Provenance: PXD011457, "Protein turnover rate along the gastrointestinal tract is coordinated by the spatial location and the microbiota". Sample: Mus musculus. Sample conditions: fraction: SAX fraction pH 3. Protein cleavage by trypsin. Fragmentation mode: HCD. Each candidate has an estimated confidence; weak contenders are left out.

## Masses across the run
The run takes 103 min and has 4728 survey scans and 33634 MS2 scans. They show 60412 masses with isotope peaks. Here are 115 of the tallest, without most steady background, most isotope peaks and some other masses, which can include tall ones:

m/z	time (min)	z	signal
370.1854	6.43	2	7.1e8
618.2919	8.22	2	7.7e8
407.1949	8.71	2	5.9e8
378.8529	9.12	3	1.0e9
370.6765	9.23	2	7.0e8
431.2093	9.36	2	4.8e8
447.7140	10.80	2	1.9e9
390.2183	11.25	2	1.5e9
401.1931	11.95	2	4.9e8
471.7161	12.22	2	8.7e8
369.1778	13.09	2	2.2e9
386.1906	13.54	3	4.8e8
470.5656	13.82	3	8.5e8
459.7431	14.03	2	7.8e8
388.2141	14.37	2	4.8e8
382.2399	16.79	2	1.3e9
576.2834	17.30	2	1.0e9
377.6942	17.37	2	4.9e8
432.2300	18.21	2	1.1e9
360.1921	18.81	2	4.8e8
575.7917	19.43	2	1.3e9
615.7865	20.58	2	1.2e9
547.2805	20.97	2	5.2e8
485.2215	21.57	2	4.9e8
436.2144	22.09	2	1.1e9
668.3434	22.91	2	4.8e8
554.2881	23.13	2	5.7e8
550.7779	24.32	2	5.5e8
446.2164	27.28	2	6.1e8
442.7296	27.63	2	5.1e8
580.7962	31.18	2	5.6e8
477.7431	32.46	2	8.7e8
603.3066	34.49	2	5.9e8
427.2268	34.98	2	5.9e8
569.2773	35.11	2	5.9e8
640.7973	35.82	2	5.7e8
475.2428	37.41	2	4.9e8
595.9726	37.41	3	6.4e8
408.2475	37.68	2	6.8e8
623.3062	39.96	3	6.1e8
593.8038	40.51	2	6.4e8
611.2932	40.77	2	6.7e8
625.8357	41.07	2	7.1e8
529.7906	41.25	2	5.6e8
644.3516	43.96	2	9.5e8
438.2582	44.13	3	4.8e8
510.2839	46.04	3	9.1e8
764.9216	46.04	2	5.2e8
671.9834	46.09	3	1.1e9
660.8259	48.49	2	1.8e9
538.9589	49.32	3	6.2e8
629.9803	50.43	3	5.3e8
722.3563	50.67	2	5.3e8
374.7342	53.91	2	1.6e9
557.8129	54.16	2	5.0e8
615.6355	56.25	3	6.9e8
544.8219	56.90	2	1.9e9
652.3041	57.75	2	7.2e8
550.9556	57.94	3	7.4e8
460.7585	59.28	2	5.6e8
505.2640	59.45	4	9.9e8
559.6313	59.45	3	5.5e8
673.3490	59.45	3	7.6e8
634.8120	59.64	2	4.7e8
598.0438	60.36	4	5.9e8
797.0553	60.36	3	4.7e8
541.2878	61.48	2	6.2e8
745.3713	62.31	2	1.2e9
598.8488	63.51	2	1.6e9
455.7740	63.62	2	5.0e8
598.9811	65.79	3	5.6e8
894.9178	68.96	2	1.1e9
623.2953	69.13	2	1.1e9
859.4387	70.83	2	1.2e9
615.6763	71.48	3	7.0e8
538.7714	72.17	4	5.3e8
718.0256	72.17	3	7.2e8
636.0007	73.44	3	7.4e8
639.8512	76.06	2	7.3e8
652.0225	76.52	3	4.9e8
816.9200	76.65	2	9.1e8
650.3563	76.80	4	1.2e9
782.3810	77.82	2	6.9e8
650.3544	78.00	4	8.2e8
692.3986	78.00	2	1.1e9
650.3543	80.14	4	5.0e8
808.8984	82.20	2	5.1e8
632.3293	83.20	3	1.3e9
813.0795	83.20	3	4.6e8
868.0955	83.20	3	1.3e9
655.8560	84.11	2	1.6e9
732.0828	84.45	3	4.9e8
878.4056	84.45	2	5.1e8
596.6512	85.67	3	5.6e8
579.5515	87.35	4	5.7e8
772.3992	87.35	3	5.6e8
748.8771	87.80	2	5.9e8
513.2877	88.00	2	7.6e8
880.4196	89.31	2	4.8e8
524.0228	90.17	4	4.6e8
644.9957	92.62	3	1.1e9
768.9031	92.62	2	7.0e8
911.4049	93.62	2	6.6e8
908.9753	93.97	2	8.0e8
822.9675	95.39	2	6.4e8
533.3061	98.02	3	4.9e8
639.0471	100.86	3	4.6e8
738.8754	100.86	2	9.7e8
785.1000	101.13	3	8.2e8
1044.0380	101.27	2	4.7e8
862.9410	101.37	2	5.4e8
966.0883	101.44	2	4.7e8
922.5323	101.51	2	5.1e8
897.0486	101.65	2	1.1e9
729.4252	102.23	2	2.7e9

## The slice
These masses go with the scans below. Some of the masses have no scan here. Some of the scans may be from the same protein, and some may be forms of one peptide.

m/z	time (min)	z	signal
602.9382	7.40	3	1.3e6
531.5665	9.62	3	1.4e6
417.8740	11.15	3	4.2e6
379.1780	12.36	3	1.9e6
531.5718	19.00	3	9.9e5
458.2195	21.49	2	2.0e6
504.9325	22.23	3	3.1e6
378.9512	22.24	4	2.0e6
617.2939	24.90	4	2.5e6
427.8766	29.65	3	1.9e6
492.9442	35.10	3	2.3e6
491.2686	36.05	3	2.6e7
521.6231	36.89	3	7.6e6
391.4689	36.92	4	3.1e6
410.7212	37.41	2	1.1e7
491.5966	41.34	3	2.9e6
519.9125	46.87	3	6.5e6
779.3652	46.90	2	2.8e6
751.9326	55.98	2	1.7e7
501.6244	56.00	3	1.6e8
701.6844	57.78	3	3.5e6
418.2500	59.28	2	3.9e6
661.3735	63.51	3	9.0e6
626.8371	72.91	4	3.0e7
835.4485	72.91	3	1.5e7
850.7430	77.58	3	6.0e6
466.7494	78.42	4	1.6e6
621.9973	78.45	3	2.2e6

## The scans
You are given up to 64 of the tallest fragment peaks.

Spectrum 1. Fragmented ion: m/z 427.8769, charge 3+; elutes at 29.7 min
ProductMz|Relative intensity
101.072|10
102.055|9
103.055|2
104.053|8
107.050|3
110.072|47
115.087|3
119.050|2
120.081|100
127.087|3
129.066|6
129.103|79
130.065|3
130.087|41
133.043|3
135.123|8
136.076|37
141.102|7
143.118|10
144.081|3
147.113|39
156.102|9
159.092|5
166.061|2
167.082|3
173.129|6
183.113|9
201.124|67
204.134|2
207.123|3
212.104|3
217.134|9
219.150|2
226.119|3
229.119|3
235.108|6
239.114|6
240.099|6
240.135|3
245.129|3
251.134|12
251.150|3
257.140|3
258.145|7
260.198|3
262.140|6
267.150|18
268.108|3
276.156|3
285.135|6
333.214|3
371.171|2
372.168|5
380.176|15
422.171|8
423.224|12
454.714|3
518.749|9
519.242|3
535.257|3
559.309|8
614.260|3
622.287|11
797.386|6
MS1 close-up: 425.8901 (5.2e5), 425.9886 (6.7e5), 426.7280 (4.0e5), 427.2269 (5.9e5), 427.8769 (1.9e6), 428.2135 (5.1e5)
Fragment assignments: 101.072: imm. Q; 102.055: imm. E; 104.053: imm. M; 120.081: imm. F; 129.103: y1-H2O; 130.087: y1-NH3; 147.113: y1; 201.124: a2; 229.119: b2; 258.145: y2-H2O; 276.156: y2; 423.224: y3; 454.714: y7-NH3²⁺; 797.386: y6
Best hit: DLQQMKDFEK
Reliability: 0.95

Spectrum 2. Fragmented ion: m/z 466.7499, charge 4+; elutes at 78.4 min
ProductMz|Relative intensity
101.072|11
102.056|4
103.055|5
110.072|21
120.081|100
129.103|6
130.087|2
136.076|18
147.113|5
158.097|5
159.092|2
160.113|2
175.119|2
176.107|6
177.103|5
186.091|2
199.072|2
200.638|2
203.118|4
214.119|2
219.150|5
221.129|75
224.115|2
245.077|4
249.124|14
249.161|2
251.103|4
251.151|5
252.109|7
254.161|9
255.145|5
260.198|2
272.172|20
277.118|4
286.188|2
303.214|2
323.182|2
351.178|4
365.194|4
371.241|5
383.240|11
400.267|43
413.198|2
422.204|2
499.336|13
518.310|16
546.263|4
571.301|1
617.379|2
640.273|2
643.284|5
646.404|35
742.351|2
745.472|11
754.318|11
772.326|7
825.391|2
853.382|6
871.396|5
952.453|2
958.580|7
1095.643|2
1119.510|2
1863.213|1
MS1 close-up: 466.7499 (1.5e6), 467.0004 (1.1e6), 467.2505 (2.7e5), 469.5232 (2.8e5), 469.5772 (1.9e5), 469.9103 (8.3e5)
Fragment assignments: 102.056: imm. E; 110.072: imm. H; 120.081: imm. F; 129.103: y1-H2O; 130.087: y1-NH3; 136.076: imm. Y; 147.113: y1; 200.638: y3²⁺; 214.119: int(NV); 221.129: a2; 224.115: int(HN-CO); 245.077: int(ED); 249.124: b2; 249.161: y6³⁺; 251.151: int(LH); 252.109: int(HN); 254.161: int(PR); 277.118: int(FE); 286.188: y2-NH3; 303.214: y2; 351.178: int(HNV); 365.194: int(LHN); 383.240: y3-NH3; 400.267: y3; 499.336: y4; 646.404: y5; 745.472: y6; 958.580: y8; 1095.643: y9; 1119.510: b9
Best hit: TFEDYLHNVVFVPRK
Reliability: 0.99

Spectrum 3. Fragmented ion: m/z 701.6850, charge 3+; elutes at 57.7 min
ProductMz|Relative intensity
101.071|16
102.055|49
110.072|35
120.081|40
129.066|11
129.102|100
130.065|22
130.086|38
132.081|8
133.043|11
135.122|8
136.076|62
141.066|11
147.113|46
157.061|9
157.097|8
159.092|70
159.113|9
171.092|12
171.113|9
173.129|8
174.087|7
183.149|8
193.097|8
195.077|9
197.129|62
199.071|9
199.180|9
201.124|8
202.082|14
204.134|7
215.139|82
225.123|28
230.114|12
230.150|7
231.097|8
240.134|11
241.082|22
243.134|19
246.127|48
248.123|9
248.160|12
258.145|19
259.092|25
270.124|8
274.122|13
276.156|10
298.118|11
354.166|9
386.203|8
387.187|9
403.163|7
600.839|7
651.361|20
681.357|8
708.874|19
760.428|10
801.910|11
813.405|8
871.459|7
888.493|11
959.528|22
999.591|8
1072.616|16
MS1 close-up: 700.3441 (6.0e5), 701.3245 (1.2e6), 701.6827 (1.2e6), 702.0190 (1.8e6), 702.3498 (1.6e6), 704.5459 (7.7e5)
Fragment assignments: 101.071: imm. Q; 102.055: a1; 129.102: y1-H2O; 130.086: y1-NH3; 147.113: y1; 159.092: imm. W; 173.129: int(SL-CO); 201.124: int(SL); 215.139: a2; 225.123: b2-H2O; 230.114: int(TQ); 231.097: int(EE-CO); 241.082: int(EE-H2O); 243.134: b2; 258.145: y2-H2O; 259.092: int(EE); 276.156: y2; 354.166: b3-H2O; 386.203: y3-H2O; 387.187: y3-NH3; 403.163: int(WDT); 600.839: y10²⁺; 651.361: y11²⁺; 708.874: y12²⁺; 760.428: y6; 801.910: y13²⁺; 871.459: y7-NH3; 888.493: y7; 959.528: y8; 1072.616: y9
Best hit: ELEEWDTQLAQRSLQEK
Reliability: 0.99

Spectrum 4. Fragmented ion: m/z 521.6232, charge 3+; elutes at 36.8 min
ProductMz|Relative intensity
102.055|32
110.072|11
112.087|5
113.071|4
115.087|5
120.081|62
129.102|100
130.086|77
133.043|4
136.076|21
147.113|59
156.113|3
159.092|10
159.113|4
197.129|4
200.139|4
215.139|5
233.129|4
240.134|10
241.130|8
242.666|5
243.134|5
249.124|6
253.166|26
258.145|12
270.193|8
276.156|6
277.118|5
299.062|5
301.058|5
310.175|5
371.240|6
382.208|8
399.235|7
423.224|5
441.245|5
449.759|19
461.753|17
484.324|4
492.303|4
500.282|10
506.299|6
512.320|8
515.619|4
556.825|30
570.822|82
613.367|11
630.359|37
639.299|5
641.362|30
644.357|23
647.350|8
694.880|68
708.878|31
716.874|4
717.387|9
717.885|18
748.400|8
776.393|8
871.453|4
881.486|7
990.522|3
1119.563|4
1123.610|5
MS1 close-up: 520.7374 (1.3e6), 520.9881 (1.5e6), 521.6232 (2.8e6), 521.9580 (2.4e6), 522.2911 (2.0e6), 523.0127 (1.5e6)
Fragment assignments: 102.055: imm. E; 112.087: imm. R-NH3; 120.081: imm. F; 129.102: y1-H2O; 130.086: y1-NH3; 147.113: y1; 215.139: int(EL-CO); 243.134: int(EL); 249.124: int(EF-CO); 253.166: b2-NH3; 258.145: y2-H2O; 270.193: b2; 276.156: y2; 277.118: int(EF); 371.240: a3; 382.208: b3-NH3; 399.235: b3; 423.224: y3; 441.245: b7-NH3²⁺; 449.759: b7²⁺; 461.753: y7²⁺; 484.324: a4; 500.282: int(LETR); 506.299: b8²⁺; 512.320: b4; 515.619: prec-H2O³⁺; 570.822: b9²⁺; 613.367: a5; 641.362: b5; 644.357: b10²⁺; 708.878: b11²⁺; 716.874: y11-NH3²⁺; 881.486: b7-NH3; 1123.610: b9-NH3
Best hit: IRELETRLEFEK
Reliability: 0.99

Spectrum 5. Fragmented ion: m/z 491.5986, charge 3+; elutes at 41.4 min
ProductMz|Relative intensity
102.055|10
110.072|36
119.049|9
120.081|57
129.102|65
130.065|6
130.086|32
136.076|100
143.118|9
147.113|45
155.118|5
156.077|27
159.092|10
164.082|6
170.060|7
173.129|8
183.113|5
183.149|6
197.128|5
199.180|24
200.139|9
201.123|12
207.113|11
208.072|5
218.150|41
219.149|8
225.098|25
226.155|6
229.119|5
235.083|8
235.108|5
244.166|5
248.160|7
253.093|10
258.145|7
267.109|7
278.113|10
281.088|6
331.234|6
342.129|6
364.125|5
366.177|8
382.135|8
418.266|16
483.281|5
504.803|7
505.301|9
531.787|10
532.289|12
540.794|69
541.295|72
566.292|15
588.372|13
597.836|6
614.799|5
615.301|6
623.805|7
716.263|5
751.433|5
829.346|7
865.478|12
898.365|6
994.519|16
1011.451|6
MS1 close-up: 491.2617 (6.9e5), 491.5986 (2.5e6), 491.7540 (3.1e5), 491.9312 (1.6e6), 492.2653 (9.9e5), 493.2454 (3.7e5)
Fragment assignments: 102.055: imm. E; 110.072: imm. H; 129.102: y1-H2O; 130.086: y1-NH3; 136.076: imm. Y; 147.113: y1; 199.180: a2; 200.139: y2-H2O; 201.123: y2-NH3; 218.150: y2; 258.145: int(GLS); 331.234: y3; 364.125: int(N(+0.98)HE-H2O); 366.177: int(LN(+0.98)H); 382.135: int(N(+0.98)HE); 418.266: y4; 566.292: y10²⁺; 588.372: y6; 614.799: y11-H2O²⁺; 615.301: y11-H2O²⁺+i; 623.805: y11²⁺; 751.433: y7; 865.478: y8; 994.519: y9
Best hit: ILN(+0.98)HENYGLSIAK
Reliability: 0.95

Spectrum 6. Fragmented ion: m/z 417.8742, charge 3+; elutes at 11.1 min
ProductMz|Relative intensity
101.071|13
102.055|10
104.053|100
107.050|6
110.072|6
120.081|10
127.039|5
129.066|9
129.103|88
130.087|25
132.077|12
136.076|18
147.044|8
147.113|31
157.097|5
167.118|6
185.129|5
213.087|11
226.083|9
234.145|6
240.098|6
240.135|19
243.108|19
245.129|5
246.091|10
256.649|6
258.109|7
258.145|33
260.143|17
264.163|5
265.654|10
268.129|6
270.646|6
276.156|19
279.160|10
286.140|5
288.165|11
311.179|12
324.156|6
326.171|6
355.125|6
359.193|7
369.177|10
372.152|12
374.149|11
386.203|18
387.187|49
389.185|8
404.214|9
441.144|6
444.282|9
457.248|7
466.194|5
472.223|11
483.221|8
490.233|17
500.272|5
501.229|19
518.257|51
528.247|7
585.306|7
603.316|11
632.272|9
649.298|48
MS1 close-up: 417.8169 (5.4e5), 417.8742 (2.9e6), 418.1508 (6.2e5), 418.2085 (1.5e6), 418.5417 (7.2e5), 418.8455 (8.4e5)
Fragment assignments: 101.071: imm. Q; 102.055: imm. E; 104.053: imm. M; 129.103: y1-H2O; 130.087: y1-NH3; 147.113: y1; 240.098: int(QE-H2O); 243.108: int(NQ); 246.091: int(MN); 258.109: int(QE); 258.145: y2-H2O; 260.143: b2; 276.156: y2; 359.193: int(KET); 372.152: int(NQE); 374.149: int(MNQ); 386.203: y3-H2O; 387.187: y3-NH3; 389.185: b3; 404.214: y3; 472.223: b4-H2O; 490.233: b4; 501.229: y4-NH3; 518.257: y4; 585.306: b5-H2O; 603.316: b5; 632.272: y5-NH3; 649.298: y5
Best hit: MKETIMNQEK
Reliability: 0.99

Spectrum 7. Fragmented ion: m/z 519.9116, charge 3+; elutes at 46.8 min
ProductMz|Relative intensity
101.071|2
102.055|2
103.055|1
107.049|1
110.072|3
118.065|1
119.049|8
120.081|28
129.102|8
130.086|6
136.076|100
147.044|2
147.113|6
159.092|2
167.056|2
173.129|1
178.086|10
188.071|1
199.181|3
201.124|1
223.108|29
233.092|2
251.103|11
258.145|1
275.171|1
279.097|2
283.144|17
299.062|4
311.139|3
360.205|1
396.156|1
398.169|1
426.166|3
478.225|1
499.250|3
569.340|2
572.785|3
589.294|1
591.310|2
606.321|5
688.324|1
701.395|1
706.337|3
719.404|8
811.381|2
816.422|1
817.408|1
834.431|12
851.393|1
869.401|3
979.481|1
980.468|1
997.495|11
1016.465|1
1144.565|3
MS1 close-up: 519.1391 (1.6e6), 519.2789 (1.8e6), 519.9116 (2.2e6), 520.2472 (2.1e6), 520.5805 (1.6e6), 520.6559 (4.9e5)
Fragment assignments: 102.055: imm. E; 120.081: imm. F; 129.102: y1-H2O; 130.086: y1-NH3; 136.076: imm. Y; 147.113: y1; 173.129: int(LS-CO); 201.124: int(LS); 223.108: a2; 233.092: b2-H2O; 251.103: b2; 258.145: y2-H2O; 279.097: int(YD); 283.144: int(YF-CO); 311.139: int(YF); 360.205: y6²⁺; 396.156: b3-H2O; 398.169: int(SYF); 426.166: int(FYD); 499.250: y8²⁺; 572.785: y9²⁺; 589.294: y5-NH3; 606.321: y5; 701.395: y6-H2O; 719.404: y6; 816.422: y7-H2O; 817.408: y7-NH3; 834.431: y7; 979.481: y8-H2O; 980.468: y8-NH3; 997.495: y8; 1144.565: y9
Best hit: YSYFYDLSRSEK
Reliability: 0.99

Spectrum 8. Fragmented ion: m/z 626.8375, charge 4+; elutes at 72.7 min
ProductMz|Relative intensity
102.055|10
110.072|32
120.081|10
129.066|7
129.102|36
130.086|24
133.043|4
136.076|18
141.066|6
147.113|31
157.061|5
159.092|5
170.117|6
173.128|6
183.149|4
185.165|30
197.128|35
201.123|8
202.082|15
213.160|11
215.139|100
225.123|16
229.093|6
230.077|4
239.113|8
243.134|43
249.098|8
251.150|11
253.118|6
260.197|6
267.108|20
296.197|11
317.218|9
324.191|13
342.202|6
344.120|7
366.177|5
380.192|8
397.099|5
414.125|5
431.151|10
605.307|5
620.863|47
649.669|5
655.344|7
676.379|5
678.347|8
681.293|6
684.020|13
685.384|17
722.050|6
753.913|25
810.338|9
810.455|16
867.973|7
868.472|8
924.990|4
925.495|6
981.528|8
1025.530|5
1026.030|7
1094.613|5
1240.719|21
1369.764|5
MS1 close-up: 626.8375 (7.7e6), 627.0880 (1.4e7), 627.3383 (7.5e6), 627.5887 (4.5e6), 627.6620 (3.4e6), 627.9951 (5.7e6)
Fragment assignments: 102.055: a1; 110.072: imm. H; 129.102: y1-H2O; 130.086: y1-NH3; 133.043: imm. C(cam); 147.113: y1; 173.128: int(LS-CO); 185.165: int(LV-CO); 201.123: int(LS); 202.082: int(SN); 213.160: int(LV); 215.139: a2; 225.123: b2-H2O; 229.093: int(NN); 230.077: int(ND); 239.113: int(HE-CO); 243.134: b2; 249.098: int(HE-H2O); 251.150: int(LH); 260.197: y2; 267.108: int(HE); 317.218: y3; 324.191: b3-H2O; 342.202: b3; 344.120: int(NND); 366.177: int(DLH); 380.192: int(LHE); 431.151: int(SNND); 605.307: y5; 620.863: y11²⁺; 676.379: y12-H2O²⁺; 684.020: y18³⁺; 685.384: y12²⁺; 753.913: y13²⁺; 810.455: y14²⁺; 867.973: y15²⁺; 868.472: y15²⁺+i; 924.990: y16²⁺; 925.495: y16²⁺+i; 1025.530: y18²⁺; 1026.030: y18²⁺+i; 1240.719: y11; 1369.764: y12
Best hit: ELVLSNNDLHEPGVRILC(+57.02)QGLK
Reliability: 0.99

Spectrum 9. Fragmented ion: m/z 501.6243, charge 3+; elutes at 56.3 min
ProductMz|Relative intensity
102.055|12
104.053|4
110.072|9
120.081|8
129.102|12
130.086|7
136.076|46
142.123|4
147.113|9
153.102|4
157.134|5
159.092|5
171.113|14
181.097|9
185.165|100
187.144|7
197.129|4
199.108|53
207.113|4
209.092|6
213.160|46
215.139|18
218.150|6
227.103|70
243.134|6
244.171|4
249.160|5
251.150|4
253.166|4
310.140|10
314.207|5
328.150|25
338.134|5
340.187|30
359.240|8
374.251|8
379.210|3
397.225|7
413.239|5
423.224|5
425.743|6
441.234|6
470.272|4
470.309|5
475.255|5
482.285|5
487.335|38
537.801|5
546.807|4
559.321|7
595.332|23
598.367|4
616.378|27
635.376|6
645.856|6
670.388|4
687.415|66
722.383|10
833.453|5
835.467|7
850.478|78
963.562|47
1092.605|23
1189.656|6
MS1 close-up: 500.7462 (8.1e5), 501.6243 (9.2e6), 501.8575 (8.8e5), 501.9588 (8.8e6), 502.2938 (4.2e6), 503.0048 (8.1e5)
Fragment assignments: 102.055: imm. E; 129.102: y1-H2O; 130.086: y1-NH3; 136.076: imm. Y; 147.113: y1; 171.113: int(TP-CO); 181.097: int(TP-H2O); 185.165: a2; 187.144: int(LT-CO); 197.129: int(LT-H2O); 199.108: int(TP); 209.092: int(PE-H2O); 213.160: b2; 215.139: int(LT); 218.150: y2; 227.103: int(PE); 243.134: int(EL); 244.171: y4²⁺; 310.140: int(TPE-H2O); 314.207: b3; 328.150: int(TPE); 340.187: int(PEL); 374.251: y3; 397.225: y10³⁺; 425.743: y7²⁺; 441.234: int(LTPE); 470.272: int(AELR); 470.309: y4-NH3; 482.285: y8²⁺; 487.335: y4; 537.801: y9-H2O²⁺; 546.807: y9²⁺; 595.332: y10²⁺; 598.367: y5-H2O; 616.378: y5; 635.376: b6-H2O; 645.856: y11²⁺; 670.388: y6-NH3; 687.415: y6; 833.453: y7-NH3; 850.478: y7; 963.562: y8; 1092.605: y9; 1189.656: y10
Best hit: VLTPELYAELRAK
Reliability: 0.99

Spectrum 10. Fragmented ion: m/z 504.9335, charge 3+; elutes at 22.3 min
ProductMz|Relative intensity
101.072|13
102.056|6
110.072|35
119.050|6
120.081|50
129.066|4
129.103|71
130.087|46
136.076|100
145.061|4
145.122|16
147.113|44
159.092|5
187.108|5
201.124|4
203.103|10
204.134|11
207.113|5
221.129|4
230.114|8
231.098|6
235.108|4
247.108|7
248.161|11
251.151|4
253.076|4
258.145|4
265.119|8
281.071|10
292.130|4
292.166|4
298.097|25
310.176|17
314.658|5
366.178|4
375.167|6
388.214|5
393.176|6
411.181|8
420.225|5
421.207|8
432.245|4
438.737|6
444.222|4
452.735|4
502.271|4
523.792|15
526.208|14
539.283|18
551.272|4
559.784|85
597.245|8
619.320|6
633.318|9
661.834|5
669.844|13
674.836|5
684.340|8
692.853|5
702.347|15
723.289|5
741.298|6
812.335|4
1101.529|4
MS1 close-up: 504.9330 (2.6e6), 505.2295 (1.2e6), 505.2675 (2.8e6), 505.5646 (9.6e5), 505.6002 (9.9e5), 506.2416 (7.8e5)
Fragment assignments: 102.056: imm. E; 120.081: imm. F; 129.103: y1-H2O; 130.087: y1-NH3; 136.076: imm. Y; 147.113: y1; 248.161: y2; 265.119: a2; 388.214: b6²⁺; 438.737: y7-H2O²⁺; 444.222: b7-NH3²⁺; 452.735: b7²⁺; 502.271: b8²⁺; 551.272: b9-NH3²⁺; 559.784: b9²⁺; 619.320: b5; 633.318: b10²⁺; 674.836: b11-H2O²⁺; 1101.529: b9-NH3
Best hit: YERAVREVDFTK
Reliability: 0.99
Likely co-fragmented peptide: C(+57.02)HLDASGAYTQYK (3+), giving 298.097: b2; 310.176: y2; 411.181: b3; 526.208: b4; 539.283: y4; 597.245: b5; 702.347: y5; 741.298: b7; 812.335: b8

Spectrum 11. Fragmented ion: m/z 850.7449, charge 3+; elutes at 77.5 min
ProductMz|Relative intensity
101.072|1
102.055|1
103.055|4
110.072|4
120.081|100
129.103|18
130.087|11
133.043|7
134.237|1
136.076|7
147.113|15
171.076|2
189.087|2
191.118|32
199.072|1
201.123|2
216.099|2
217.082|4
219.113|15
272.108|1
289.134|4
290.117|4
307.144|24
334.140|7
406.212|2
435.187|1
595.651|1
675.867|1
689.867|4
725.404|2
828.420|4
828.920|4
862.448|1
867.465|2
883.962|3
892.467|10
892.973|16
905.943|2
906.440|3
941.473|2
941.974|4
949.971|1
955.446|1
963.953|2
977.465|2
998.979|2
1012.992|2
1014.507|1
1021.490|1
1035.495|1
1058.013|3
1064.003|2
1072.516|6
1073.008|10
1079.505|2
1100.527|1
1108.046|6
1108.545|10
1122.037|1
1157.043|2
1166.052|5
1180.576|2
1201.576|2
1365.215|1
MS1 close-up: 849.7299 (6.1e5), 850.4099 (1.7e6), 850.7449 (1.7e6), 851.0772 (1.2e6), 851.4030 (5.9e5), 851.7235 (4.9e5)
Fragment assignments: 102.055: imm. E; 120.081: imm. F; 129.103: y1-H2O; 130.087: y1-NH3; 133.043: imm. C(cam); 136.076: imm. Y; 147.113: y1; 171.076: int(TS-H2O); 189.087: int(TS); 191.118: a2; 199.072: int(DT-H2O); 201.123: int(SL); 216.099: int(TN); 217.082: int(DT); 219.113: b2; 289.134: y2-H2O; 290.117: y2-NH3; 307.144: y2; 334.140: b3; 406.212: y3; 435.187: b4; 883.962: y15-NH3²⁺; 892.467: y15²⁺; 892.973: y15²⁺+i; 941.473: y16-NH3²⁺; 941.974: y16-NH3²⁺+i; 1014.507: y17²⁺; 1058.013: y18²⁺; 1064.003: b19-NH3²⁺; 1072.516: b19²⁺; 1108.545: y19²⁺; 1122.037: b20²⁺; 1157.043: y20-H2O²⁺; 1166.052: y20²⁺; 1201.576: y21²⁺
Best hit: FADTSEDGMTRVYRSLVTNVC(+57.02)K as its M+1 isotope
Reliability: 0.90

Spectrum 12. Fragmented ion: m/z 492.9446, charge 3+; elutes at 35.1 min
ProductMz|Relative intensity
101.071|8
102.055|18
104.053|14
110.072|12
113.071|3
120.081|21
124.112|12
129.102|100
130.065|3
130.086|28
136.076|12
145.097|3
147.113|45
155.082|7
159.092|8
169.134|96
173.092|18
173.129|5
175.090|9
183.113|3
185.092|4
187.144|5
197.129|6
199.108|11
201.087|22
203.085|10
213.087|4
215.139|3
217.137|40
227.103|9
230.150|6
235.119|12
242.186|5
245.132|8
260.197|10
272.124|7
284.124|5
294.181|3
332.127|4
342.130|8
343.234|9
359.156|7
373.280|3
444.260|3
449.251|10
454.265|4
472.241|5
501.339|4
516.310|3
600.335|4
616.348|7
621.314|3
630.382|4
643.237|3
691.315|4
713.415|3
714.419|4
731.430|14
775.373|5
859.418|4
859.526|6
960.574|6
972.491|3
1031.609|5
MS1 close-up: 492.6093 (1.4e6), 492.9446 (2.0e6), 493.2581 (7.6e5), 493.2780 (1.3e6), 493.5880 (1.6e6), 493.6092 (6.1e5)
Fragment assignments: 101.071: imm. Q; 102.055: imm. E; 104.053: imm. M; 129.102: y1-H2O; 130.086: y1-NH3; 147.113: y1; 187.144: y3²⁺; 217.137: a2; 242.186: y2-H2O; 245.132: b2; 260.197: y2; 272.124: int(AEA); 332.127: int(MAE); 359.156: int(TEQ); 373.280: y3; 472.241: int(TEQL); 501.339: y4; 516.310: y9²⁺; 616.348: y11²⁺; 630.382: y5; 713.415: y6-H2O; 714.419: y6-H2O+i; 731.430: y6; 859.526: y7; 960.574: y8; 1031.609: y9
Best hit: LMAEATKTEQLIK as its M+1 isotope
Reliability: 0.99

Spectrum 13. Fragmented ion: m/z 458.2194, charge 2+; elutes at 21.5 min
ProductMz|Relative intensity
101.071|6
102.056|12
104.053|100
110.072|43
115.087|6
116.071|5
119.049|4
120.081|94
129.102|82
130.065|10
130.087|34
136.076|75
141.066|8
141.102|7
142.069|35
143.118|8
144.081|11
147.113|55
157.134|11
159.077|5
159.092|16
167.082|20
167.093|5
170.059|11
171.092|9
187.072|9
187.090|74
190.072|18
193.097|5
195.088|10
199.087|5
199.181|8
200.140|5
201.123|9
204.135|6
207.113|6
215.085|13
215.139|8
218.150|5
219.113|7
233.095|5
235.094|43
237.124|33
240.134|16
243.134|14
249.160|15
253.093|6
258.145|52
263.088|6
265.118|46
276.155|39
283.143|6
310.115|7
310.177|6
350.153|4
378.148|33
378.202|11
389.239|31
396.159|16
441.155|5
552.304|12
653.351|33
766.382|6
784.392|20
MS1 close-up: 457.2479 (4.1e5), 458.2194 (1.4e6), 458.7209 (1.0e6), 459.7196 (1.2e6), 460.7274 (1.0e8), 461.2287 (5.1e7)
Fragment assignments: 102.056: imm. E; 104.053: imm. M; 129.102: y1-H2O; 130.087: y1-NH3; 136.076: imm. Y; 147.113: y1; 235.094: a2; 258.145: y2-H2O; 263.088: b2; 276.155: y2; 378.148: int(MTY-H2O); 378.202: int(TYI); 389.239: y3; 396.159: int(MTY); 552.304: y4; 653.351: y5; 766.382: y6-H2O; 784.392: y6
Best hit: MMTYIEK
Reliability: 0.99

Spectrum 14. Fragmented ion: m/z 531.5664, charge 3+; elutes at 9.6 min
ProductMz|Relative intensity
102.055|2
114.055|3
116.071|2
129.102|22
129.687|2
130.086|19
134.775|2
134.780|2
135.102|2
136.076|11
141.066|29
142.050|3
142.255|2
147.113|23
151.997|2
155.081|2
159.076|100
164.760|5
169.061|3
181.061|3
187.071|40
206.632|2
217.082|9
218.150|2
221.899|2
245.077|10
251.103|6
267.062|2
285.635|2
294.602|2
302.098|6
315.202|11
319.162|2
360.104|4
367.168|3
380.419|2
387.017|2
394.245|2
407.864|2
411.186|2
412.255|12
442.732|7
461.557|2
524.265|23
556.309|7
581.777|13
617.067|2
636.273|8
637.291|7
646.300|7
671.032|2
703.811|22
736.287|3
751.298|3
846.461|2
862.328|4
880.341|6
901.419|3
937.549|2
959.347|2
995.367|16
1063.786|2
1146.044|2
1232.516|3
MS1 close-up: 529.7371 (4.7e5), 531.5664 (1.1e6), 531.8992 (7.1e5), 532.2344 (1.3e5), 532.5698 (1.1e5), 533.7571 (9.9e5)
Fragment assignments: 102.055: imm. E; 129.102: y1-H2O; 130.086: y1-NH3; 136.076: imm. Y; 147.113: y1; 155.081: int(GP); 159.076: a2; 169.061: b2-H2O; 187.071: b2; 206.632: y4²⁺; 217.082: int(DE-CO); 218.150: y2; 245.077: int(DE); 302.098: b3; 315.202: y3; 360.104: int(DED); 394.245: y4-H2O; 412.255: y4; 442.732: y9²⁺; 524.265: y10²⁺; 556.309: y6; 581.777: y11²⁺; 637.291: y12-H2O²⁺; 646.300: y12²⁺; 703.811: y13²⁺
Best hit: DADEDYGRDSGPPAK
Reliability: 0.99

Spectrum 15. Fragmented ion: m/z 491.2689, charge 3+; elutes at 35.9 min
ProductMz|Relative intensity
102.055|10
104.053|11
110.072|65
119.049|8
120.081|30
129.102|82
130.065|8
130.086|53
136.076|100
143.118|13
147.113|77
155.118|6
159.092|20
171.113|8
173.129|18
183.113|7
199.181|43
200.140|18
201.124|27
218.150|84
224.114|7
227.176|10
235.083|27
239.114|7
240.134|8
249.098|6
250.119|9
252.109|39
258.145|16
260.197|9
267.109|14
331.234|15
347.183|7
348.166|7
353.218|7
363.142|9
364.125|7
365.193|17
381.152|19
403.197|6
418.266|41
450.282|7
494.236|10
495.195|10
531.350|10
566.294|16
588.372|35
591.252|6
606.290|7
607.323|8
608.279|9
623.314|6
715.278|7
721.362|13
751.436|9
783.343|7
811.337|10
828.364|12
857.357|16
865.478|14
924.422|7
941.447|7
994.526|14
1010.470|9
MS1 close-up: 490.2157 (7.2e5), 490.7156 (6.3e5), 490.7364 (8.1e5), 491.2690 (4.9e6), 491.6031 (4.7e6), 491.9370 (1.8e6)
Compared with scan 5, this peptide measures about 0.99 Da lighter. Recurring here: that scan's y2, y3, y4, y6, y7, y8, y9 and y10²⁺. Moved by the same mass, divided by the ion's charge: scan 5's y11²⁺ to 623.314.
Fragment assignments: 102.055: imm. E; 110.072: imm. H; 129.102: y1-H2O; 130.086: y1-NH3; 136.076: imm. Y; 143.118: int(GL-CO); 147.113: y1; 171.113: int(GL); 199.181: a2; 200.140: y2-H2O; 201.124: y2-NH3; 218.150: y2; 224.114: int(NH-CO); 227.176: b2; 239.114: int(HE-CO); 240.134: int(GLS-H2O); 249.098: int(HE-H2O); 252.109: int(NH); 258.145: int(GLS); 267.109: int(HE); 331.234: y3; 363.142: int(NHE-H2O); 365.193: int(LNH); 381.152: int(NHE); 418.266: y4; 494.236: int(LNHE); 495.195: int(NHEN); 531.350: y5; 566.294: y10²⁺; 588.372: y6; 607.323: b5; 623.314: y11²⁺; 721.362: b6; 751.436: y7; 865.478: y8; 924.422: b8-NH3; 941.447: b8; 994.526: y9
Best hit: ILNHENYGLSIAK
Reliability: 0.99

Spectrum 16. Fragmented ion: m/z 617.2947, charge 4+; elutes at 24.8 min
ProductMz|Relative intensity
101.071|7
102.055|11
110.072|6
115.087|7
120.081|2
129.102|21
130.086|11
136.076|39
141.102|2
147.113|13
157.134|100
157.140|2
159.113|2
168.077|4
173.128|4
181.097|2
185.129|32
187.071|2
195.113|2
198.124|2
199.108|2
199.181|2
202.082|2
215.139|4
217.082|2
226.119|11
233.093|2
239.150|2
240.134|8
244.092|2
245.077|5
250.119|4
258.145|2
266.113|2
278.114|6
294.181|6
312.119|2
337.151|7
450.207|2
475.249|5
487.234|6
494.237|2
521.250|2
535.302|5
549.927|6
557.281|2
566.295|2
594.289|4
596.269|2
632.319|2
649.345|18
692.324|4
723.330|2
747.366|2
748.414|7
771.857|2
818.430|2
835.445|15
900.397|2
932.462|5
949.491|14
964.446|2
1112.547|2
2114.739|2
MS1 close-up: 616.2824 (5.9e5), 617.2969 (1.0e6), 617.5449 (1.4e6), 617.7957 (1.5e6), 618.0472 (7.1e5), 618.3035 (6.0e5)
Fragment assignments: 101.071: imm. Q; 102.055: imm. E; 129.102: y1-H2O; 130.086: y1-NH3; 136.076: imm. Y; 147.113: y1; 157.134: a2; 185.129: b2; 187.071: int(AD); 198.124: int(PQ-CO); 202.082: int(NS); 217.082: int(DE-CO); 226.119: int(PQ); 240.134: int(KE-H2O); 244.092: int(EN); 245.077: int(DE); 250.119: int(NY-CO); 258.145: int(KE); 278.114: int(NY); 475.249: y8²⁺; 535.302: y4; 632.319: y5-NH3; 649.345: y5; 748.414: y6; 835.445: y7; 900.397: y15²⁺; 932.462: y8-NH3; 949.491: y8; 964.446: y16²⁺; 1112.547: y9
Best hit: AIEPQKEEADENYNSVNTRMK
Reliability: 0.99

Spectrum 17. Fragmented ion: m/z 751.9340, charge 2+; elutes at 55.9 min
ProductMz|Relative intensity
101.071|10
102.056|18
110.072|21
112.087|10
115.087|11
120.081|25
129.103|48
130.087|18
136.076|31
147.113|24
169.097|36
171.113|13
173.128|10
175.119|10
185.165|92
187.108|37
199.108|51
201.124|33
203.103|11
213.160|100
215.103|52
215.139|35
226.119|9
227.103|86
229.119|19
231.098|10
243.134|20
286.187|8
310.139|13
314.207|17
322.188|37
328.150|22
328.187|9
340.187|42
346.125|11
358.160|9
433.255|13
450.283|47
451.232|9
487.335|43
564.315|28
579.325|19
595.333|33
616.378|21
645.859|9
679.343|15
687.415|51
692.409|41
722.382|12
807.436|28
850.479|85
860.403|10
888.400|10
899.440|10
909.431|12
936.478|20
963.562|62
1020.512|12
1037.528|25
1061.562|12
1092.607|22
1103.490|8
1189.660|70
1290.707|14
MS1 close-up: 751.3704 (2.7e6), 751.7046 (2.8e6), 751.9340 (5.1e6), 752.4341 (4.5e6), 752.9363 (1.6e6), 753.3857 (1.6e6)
Same neutral mass as scan 9, at another charge and at about the same time. Shared peaks include scan 9's y5, y6, y7, y8, y9, y10, y10²⁺ and y11²⁺.
Fragment assignments: 102.056: imm. E; 112.087: imm. R-NH3; 129.103: y1-H2O; 130.087: y1-NH3; 136.076: imm. Y; 147.113: y1; 171.113: int(TP-CO); 185.165: a2; 199.108: int(TP); 201.124: y2-NH3; 213.160: b2; 215.139: int(LT); 227.103: int(PE); 243.134: int(EL); 310.139: int(TPE-H2O); 314.207: b3; 328.150: int(TPE); 340.187: int(PEL); 487.335: y4; 595.333: y10²⁺; 616.378: y5; 645.859: y11²⁺; 687.415: y6; 850.479: y7; 963.562: y8; 1092.607: y9; 1189.660: y10; 1290.707: y11
Best hit: VLTPELYAELRAK
Reliability: 0.99
Likely co-fragmented peptide: VDLENRC(+57.02)QSLTEDLEFRK (3+), giving 215.103: b2; 328.187: b3; 450.283: y3; 579.325: y4; 692.409: y5; 807.436: y6; 936.478: y7; 1037.528: y8

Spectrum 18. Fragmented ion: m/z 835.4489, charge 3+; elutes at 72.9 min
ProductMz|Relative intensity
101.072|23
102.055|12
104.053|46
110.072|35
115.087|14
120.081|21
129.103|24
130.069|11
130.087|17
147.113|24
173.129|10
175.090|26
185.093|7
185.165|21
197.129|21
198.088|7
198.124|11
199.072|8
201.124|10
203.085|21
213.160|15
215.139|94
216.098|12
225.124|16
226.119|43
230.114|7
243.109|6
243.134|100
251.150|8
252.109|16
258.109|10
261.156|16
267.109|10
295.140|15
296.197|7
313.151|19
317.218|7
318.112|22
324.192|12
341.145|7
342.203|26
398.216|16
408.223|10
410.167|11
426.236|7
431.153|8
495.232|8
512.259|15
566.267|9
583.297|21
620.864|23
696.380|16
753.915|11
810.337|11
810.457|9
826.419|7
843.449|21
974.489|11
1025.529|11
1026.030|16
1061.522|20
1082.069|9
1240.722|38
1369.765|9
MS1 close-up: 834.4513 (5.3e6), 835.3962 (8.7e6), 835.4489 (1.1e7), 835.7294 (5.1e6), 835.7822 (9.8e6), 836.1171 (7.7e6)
The same neutral mass as scan 8, in a different charge state and at about the same time. The peaks in common include that scan's y1, y3, y11, y11²⁺, y12, y13²⁺, y14²⁺ and y18²⁺.
Fragment assignments: 101.072: imm. Q; 102.055: a1; 110.072: imm. H; 129.103: y1-H2O; 130.087: y1-NH3; 147.113: y1; 215.139: a2; 225.124: b2-H2O; 243.134: b2; 317.218: y3; 324.192: b3-H2O; 342.203: b3; 431.153: int(SNND); 620.864: y11²⁺; 753.915: y13²⁺; 810.457: y14²⁺; 1025.529: y18²⁺; 1026.030: y18²⁺+i; 1082.069: y19²⁺; 1240.722: y11; 1369.765: y12
Best hit: ELVLSNNDLHEPGVRILC(+57.02)QGLK
Reliability: 0.90
Likely co-fragmented peptide: MADPQSIQESQNLSMFLANHNK (3+), giving 203.085: b2; 261.156: y2; 318.112: b3; 398.216: y3; 512.259: y4; 583.297: y5; 696.380: y6; 843.449: y7; 974.489: y8; 1061.522: y9

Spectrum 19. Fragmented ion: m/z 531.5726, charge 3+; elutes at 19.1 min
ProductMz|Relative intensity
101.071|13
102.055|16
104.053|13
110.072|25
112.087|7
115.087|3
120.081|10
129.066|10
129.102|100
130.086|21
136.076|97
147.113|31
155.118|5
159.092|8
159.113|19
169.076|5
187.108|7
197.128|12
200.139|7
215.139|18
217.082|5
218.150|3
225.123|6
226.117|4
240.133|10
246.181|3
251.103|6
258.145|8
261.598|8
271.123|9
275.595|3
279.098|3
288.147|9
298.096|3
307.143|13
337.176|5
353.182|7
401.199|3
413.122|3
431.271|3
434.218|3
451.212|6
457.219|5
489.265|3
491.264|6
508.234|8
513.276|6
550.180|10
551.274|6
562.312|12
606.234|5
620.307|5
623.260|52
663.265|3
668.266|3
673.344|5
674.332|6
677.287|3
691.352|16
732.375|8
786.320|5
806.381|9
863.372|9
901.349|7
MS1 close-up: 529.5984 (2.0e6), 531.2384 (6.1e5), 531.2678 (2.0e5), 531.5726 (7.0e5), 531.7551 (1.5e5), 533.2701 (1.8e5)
Fragment assignments: 101.071: imm. Q; 102.055: imm. E; 104.053: imm. M; 112.087: imm. R-NH3; 129.102: y1-H2O; 130.086: y1-NH3; 136.076: imm. Y; 147.113: y1; 251.103: int(DY-CO); 258.145: y2-NH3; 271.123: b2-NH3; 279.098: int(DY); 288.147: b2; 337.176: y5-H2O²⁺; 431.271: y3; 451.212: b3; 508.234: b4; 562.312: y4; 606.234: b5-NH3; 623.260: b5; 673.344: y5-H2O; 674.332: y5-NH3; 691.352: y5; 786.320: b6; 806.381: y6; 901.349: b7
Best hit: RMYGDYDEMRQK as its M+1 isotope
Reliability: 0.99

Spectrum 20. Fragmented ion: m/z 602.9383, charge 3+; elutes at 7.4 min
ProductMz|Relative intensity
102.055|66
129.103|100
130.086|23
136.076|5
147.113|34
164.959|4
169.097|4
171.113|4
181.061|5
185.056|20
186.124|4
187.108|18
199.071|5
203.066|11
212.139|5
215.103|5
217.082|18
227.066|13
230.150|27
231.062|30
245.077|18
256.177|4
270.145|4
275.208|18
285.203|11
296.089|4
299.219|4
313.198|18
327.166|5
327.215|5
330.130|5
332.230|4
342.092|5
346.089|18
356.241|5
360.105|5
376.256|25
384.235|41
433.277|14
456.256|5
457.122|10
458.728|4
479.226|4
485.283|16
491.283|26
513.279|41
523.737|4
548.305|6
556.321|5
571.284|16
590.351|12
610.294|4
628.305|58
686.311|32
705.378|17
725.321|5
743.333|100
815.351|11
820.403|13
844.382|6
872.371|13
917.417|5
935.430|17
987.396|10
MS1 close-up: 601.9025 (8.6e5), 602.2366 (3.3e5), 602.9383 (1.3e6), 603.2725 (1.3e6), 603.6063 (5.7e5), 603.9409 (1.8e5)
Fragment assignments: 102.055: imm. E; 129.103: y1-H2O; 130.086: y1-NH3; 147.113: y1; 171.113: int(VA); 187.108: int(DV-CO); 199.071: int(DT-H2O); 203.066: int(DD-CO); 212.139: int(TK-H2O); 215.103: int(DV); 217.082: int(DT); 227.066: int(ED-H2O); 230.150: int(TK); 231.062: int(DD); 245.077: int(ED); 275.208: y2; 285.203: a2; 313.198: b2; 330.130: int(DDV); 342.092: int(EDD-H2O); 346.089: int(DDD); 356.241: a3; 360.105: int(EDD); 376.256: y3; 384.235: b3; 485.283: a4; 491.283: y4; 513.279: b4; 523.737: y9-H2O²⁺; 590.351: y5; 610.294: b5-H2O; 628.305: b5; 705.378: y6; 725.321: b6-H2O; 743.333: b6; 820.403: y7; 844.382: a7; 872.371: b7; 917.417: y8-H2O; 935.430: y8; 987.396: b8
Best hit: (+57.02)-RVAEDDEDDDVDTKK
Reliability: 0.70

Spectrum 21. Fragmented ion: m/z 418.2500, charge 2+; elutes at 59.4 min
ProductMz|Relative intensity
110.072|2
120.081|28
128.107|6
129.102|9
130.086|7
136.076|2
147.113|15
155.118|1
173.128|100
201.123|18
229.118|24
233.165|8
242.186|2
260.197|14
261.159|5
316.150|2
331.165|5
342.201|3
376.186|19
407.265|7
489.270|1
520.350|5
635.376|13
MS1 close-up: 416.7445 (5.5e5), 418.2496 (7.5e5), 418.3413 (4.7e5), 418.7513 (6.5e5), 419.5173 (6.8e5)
Fragment assignments: 120.081: imm. F; 129.102: y1-H2O; 130.086: y1-NH3; 147.113: y1; 173.128: a2; 201.123: b2; 229.118: int(LD); 233.165: int(LF-CO); 242.186: y2-H2O; 260.197: y2; 261.159: int(LF); 316.150: b3; 342.201: int(LDL); 376.186: int(DLF); 407.265: y3; 489.270: int(LDLF); 520.350: y4; 635.376: y5
Best hit: SLDLFIK
Reliability: 0.99

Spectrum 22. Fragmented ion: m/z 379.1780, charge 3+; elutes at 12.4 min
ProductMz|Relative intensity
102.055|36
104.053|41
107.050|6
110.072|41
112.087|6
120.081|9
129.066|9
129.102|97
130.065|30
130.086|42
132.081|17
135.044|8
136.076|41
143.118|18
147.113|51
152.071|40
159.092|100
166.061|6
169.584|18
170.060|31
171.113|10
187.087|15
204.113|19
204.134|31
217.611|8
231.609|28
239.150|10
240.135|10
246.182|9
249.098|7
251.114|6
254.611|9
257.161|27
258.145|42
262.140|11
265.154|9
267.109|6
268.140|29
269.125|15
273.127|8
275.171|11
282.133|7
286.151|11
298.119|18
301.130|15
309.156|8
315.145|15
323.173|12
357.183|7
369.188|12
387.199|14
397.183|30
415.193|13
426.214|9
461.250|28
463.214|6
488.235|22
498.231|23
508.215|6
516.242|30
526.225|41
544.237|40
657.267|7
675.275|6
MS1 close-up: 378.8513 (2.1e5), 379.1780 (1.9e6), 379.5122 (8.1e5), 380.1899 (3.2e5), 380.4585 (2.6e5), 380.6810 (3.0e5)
Fragment assignments: 102.055: a1; 104.053: imm. M; 112.087: imm. R-NH3; 129.102: y1-H2O; 130.086: y1-NH3; 147.113: y1; 159.092: imm. W; 257.161: y2-H2O; 258.145: y2-NH3; 268.140: b2-H2O; 269.125: b2-NH3; 275.171: y2; 286.151: b2; 315.145: int(WQ); 387.199: a3; 397.183: b3-H2O; 415.193: b3; 461.250: y3; 516.242: a4; 526.225: b4-H2O; 544.237: b4; 657.267: b5-H2O; 675.275: b5
Best hit: EREEMWQK
Reliability: 0.99

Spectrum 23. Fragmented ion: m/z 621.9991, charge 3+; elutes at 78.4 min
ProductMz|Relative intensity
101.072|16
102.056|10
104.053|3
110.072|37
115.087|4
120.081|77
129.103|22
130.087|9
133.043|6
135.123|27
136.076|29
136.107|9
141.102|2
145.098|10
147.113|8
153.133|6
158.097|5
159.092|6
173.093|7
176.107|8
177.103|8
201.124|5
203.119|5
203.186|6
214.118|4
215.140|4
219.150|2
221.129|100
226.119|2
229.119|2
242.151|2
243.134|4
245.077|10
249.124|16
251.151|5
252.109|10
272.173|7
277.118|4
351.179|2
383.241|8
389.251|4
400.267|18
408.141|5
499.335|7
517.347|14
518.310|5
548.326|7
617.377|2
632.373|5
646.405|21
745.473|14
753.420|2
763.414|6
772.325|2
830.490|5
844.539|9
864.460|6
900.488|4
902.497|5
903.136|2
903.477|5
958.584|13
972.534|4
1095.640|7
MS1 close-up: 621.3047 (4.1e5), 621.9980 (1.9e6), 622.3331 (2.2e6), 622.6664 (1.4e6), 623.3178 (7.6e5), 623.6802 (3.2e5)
Same neutral mass as scan 2, at another charge and at about the same time. Recurring here: scan 2's b2, y1, y3, y4, y5, y6, y8 and y9.
Fragment assignments: 102.056: imm. E; 110.072: imm. H; 120.081: imm. F; 129.103: y1-H2O; 130.087: y1-NH3; 136.076: imm. Y; 147.113: y1; 214.118: int(NV); 221.129: a2; 245.077: int(ED); 249.124: b2; 251.151: int(LH); 252.109: int(HN); 277.118: int(FE); 351.179: int(HNV); 383.241: y3-NH3; 400.267: y3; 408.141: int(EDY); 499.335: y4; 548.326: y9²⁺; 646.405: y5; 745.473: y6; 844.539: y7; 958.584: y8; 1095.640: y9
Best hit: TFEDYLHNVVFVPRK
Reliability: 0.99

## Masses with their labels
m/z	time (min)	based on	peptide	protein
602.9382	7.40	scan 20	(+57.02)-RVAEDDEDDDVDTKK (uncertain)	Ptma, if the peptide is right
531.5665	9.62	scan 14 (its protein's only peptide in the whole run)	DADEDYGRDSGPPAK	Nucks1 (rests on one peptide)
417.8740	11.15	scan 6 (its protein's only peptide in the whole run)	MKETIMNQEK	Btf3 (rests on one peptide)
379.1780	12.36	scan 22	EREEMWQK	Ppp2r5d
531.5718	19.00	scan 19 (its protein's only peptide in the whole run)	RMYGDYDEMRQK as its M+1 isotope	Myzap (rests on one peptide)
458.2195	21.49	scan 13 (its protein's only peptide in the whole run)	MMTYIEK	Trrap (rests on one peptide)
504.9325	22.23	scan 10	YERAVREVDFTK	Myo18a
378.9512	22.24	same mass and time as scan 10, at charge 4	YERAVREVDFTK	Myo18a
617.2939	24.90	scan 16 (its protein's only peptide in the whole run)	AIEPQKEEADENYNSVNTRMK	Stx4 (rests on one peptide)
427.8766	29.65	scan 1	DLQQMKDFEK	Nbas
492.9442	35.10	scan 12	LMAEATKTEQLIK as its M+1 isotope	Fmo4
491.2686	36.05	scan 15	ILNHENYGLSIAK	Fmo4
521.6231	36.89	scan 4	IRELETRLEFEK	Myo18a
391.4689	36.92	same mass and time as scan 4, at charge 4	IRELETRLEFEK	Myo18a
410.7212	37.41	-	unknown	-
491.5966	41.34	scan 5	ILN(+0.98)HENYGLSIAK	Fmo4
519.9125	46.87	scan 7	YSYFYDLSRSEK	Nbas
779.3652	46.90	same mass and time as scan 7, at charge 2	YSYFYDLSRSEK	Nbas
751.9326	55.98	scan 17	VLTPELYAELRAK	Ckb
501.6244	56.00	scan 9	VLTPELYAELRAK	Ckb
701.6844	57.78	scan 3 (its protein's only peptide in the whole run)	ELEEWDTQLAQRSLQEK	Usp25 (rests on one peptide)
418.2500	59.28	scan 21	SLDLFIK	Heatr1
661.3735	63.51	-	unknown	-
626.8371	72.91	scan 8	ELVLSNNDLHEPGVRILC(+57.02)QGLK	Rnh1
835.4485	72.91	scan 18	ELVLSNNDLHEPGVRILC(+57.02)QGLK	Rnh1
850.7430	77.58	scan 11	FADTSEDGMTRVYRSLVTNVC(+57.02)K as its M+1 isotope	Fmo4
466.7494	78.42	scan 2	TFEDYLHNVVFVPRK	Insr
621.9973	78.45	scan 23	TFEDYLHNVVFVPRK	Insr

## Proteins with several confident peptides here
- Scans 1 and 7: 2 peptides of Neuroblastoma amplified sequence (Nbas, E9Q411). These scans cover residues 904-913 and 1972-1983 of its 2356 residues.
- Scans 4 and 10: 2 peptides of Unconventional myosin-XVIIIa (Myo18a, Q9JMH9). These scans cover residues 1371-1382 and 1820-1831 of its 2050 residues.
- Scans 5, 11, 12 and 15: 3 peptides of Dimethylaniline monooxygenase [N-oxide-forming] 4 (Fmo4, Q8VHG0). These scans cover residues 43-64, 262-274 and 403-415 of its 560 residues.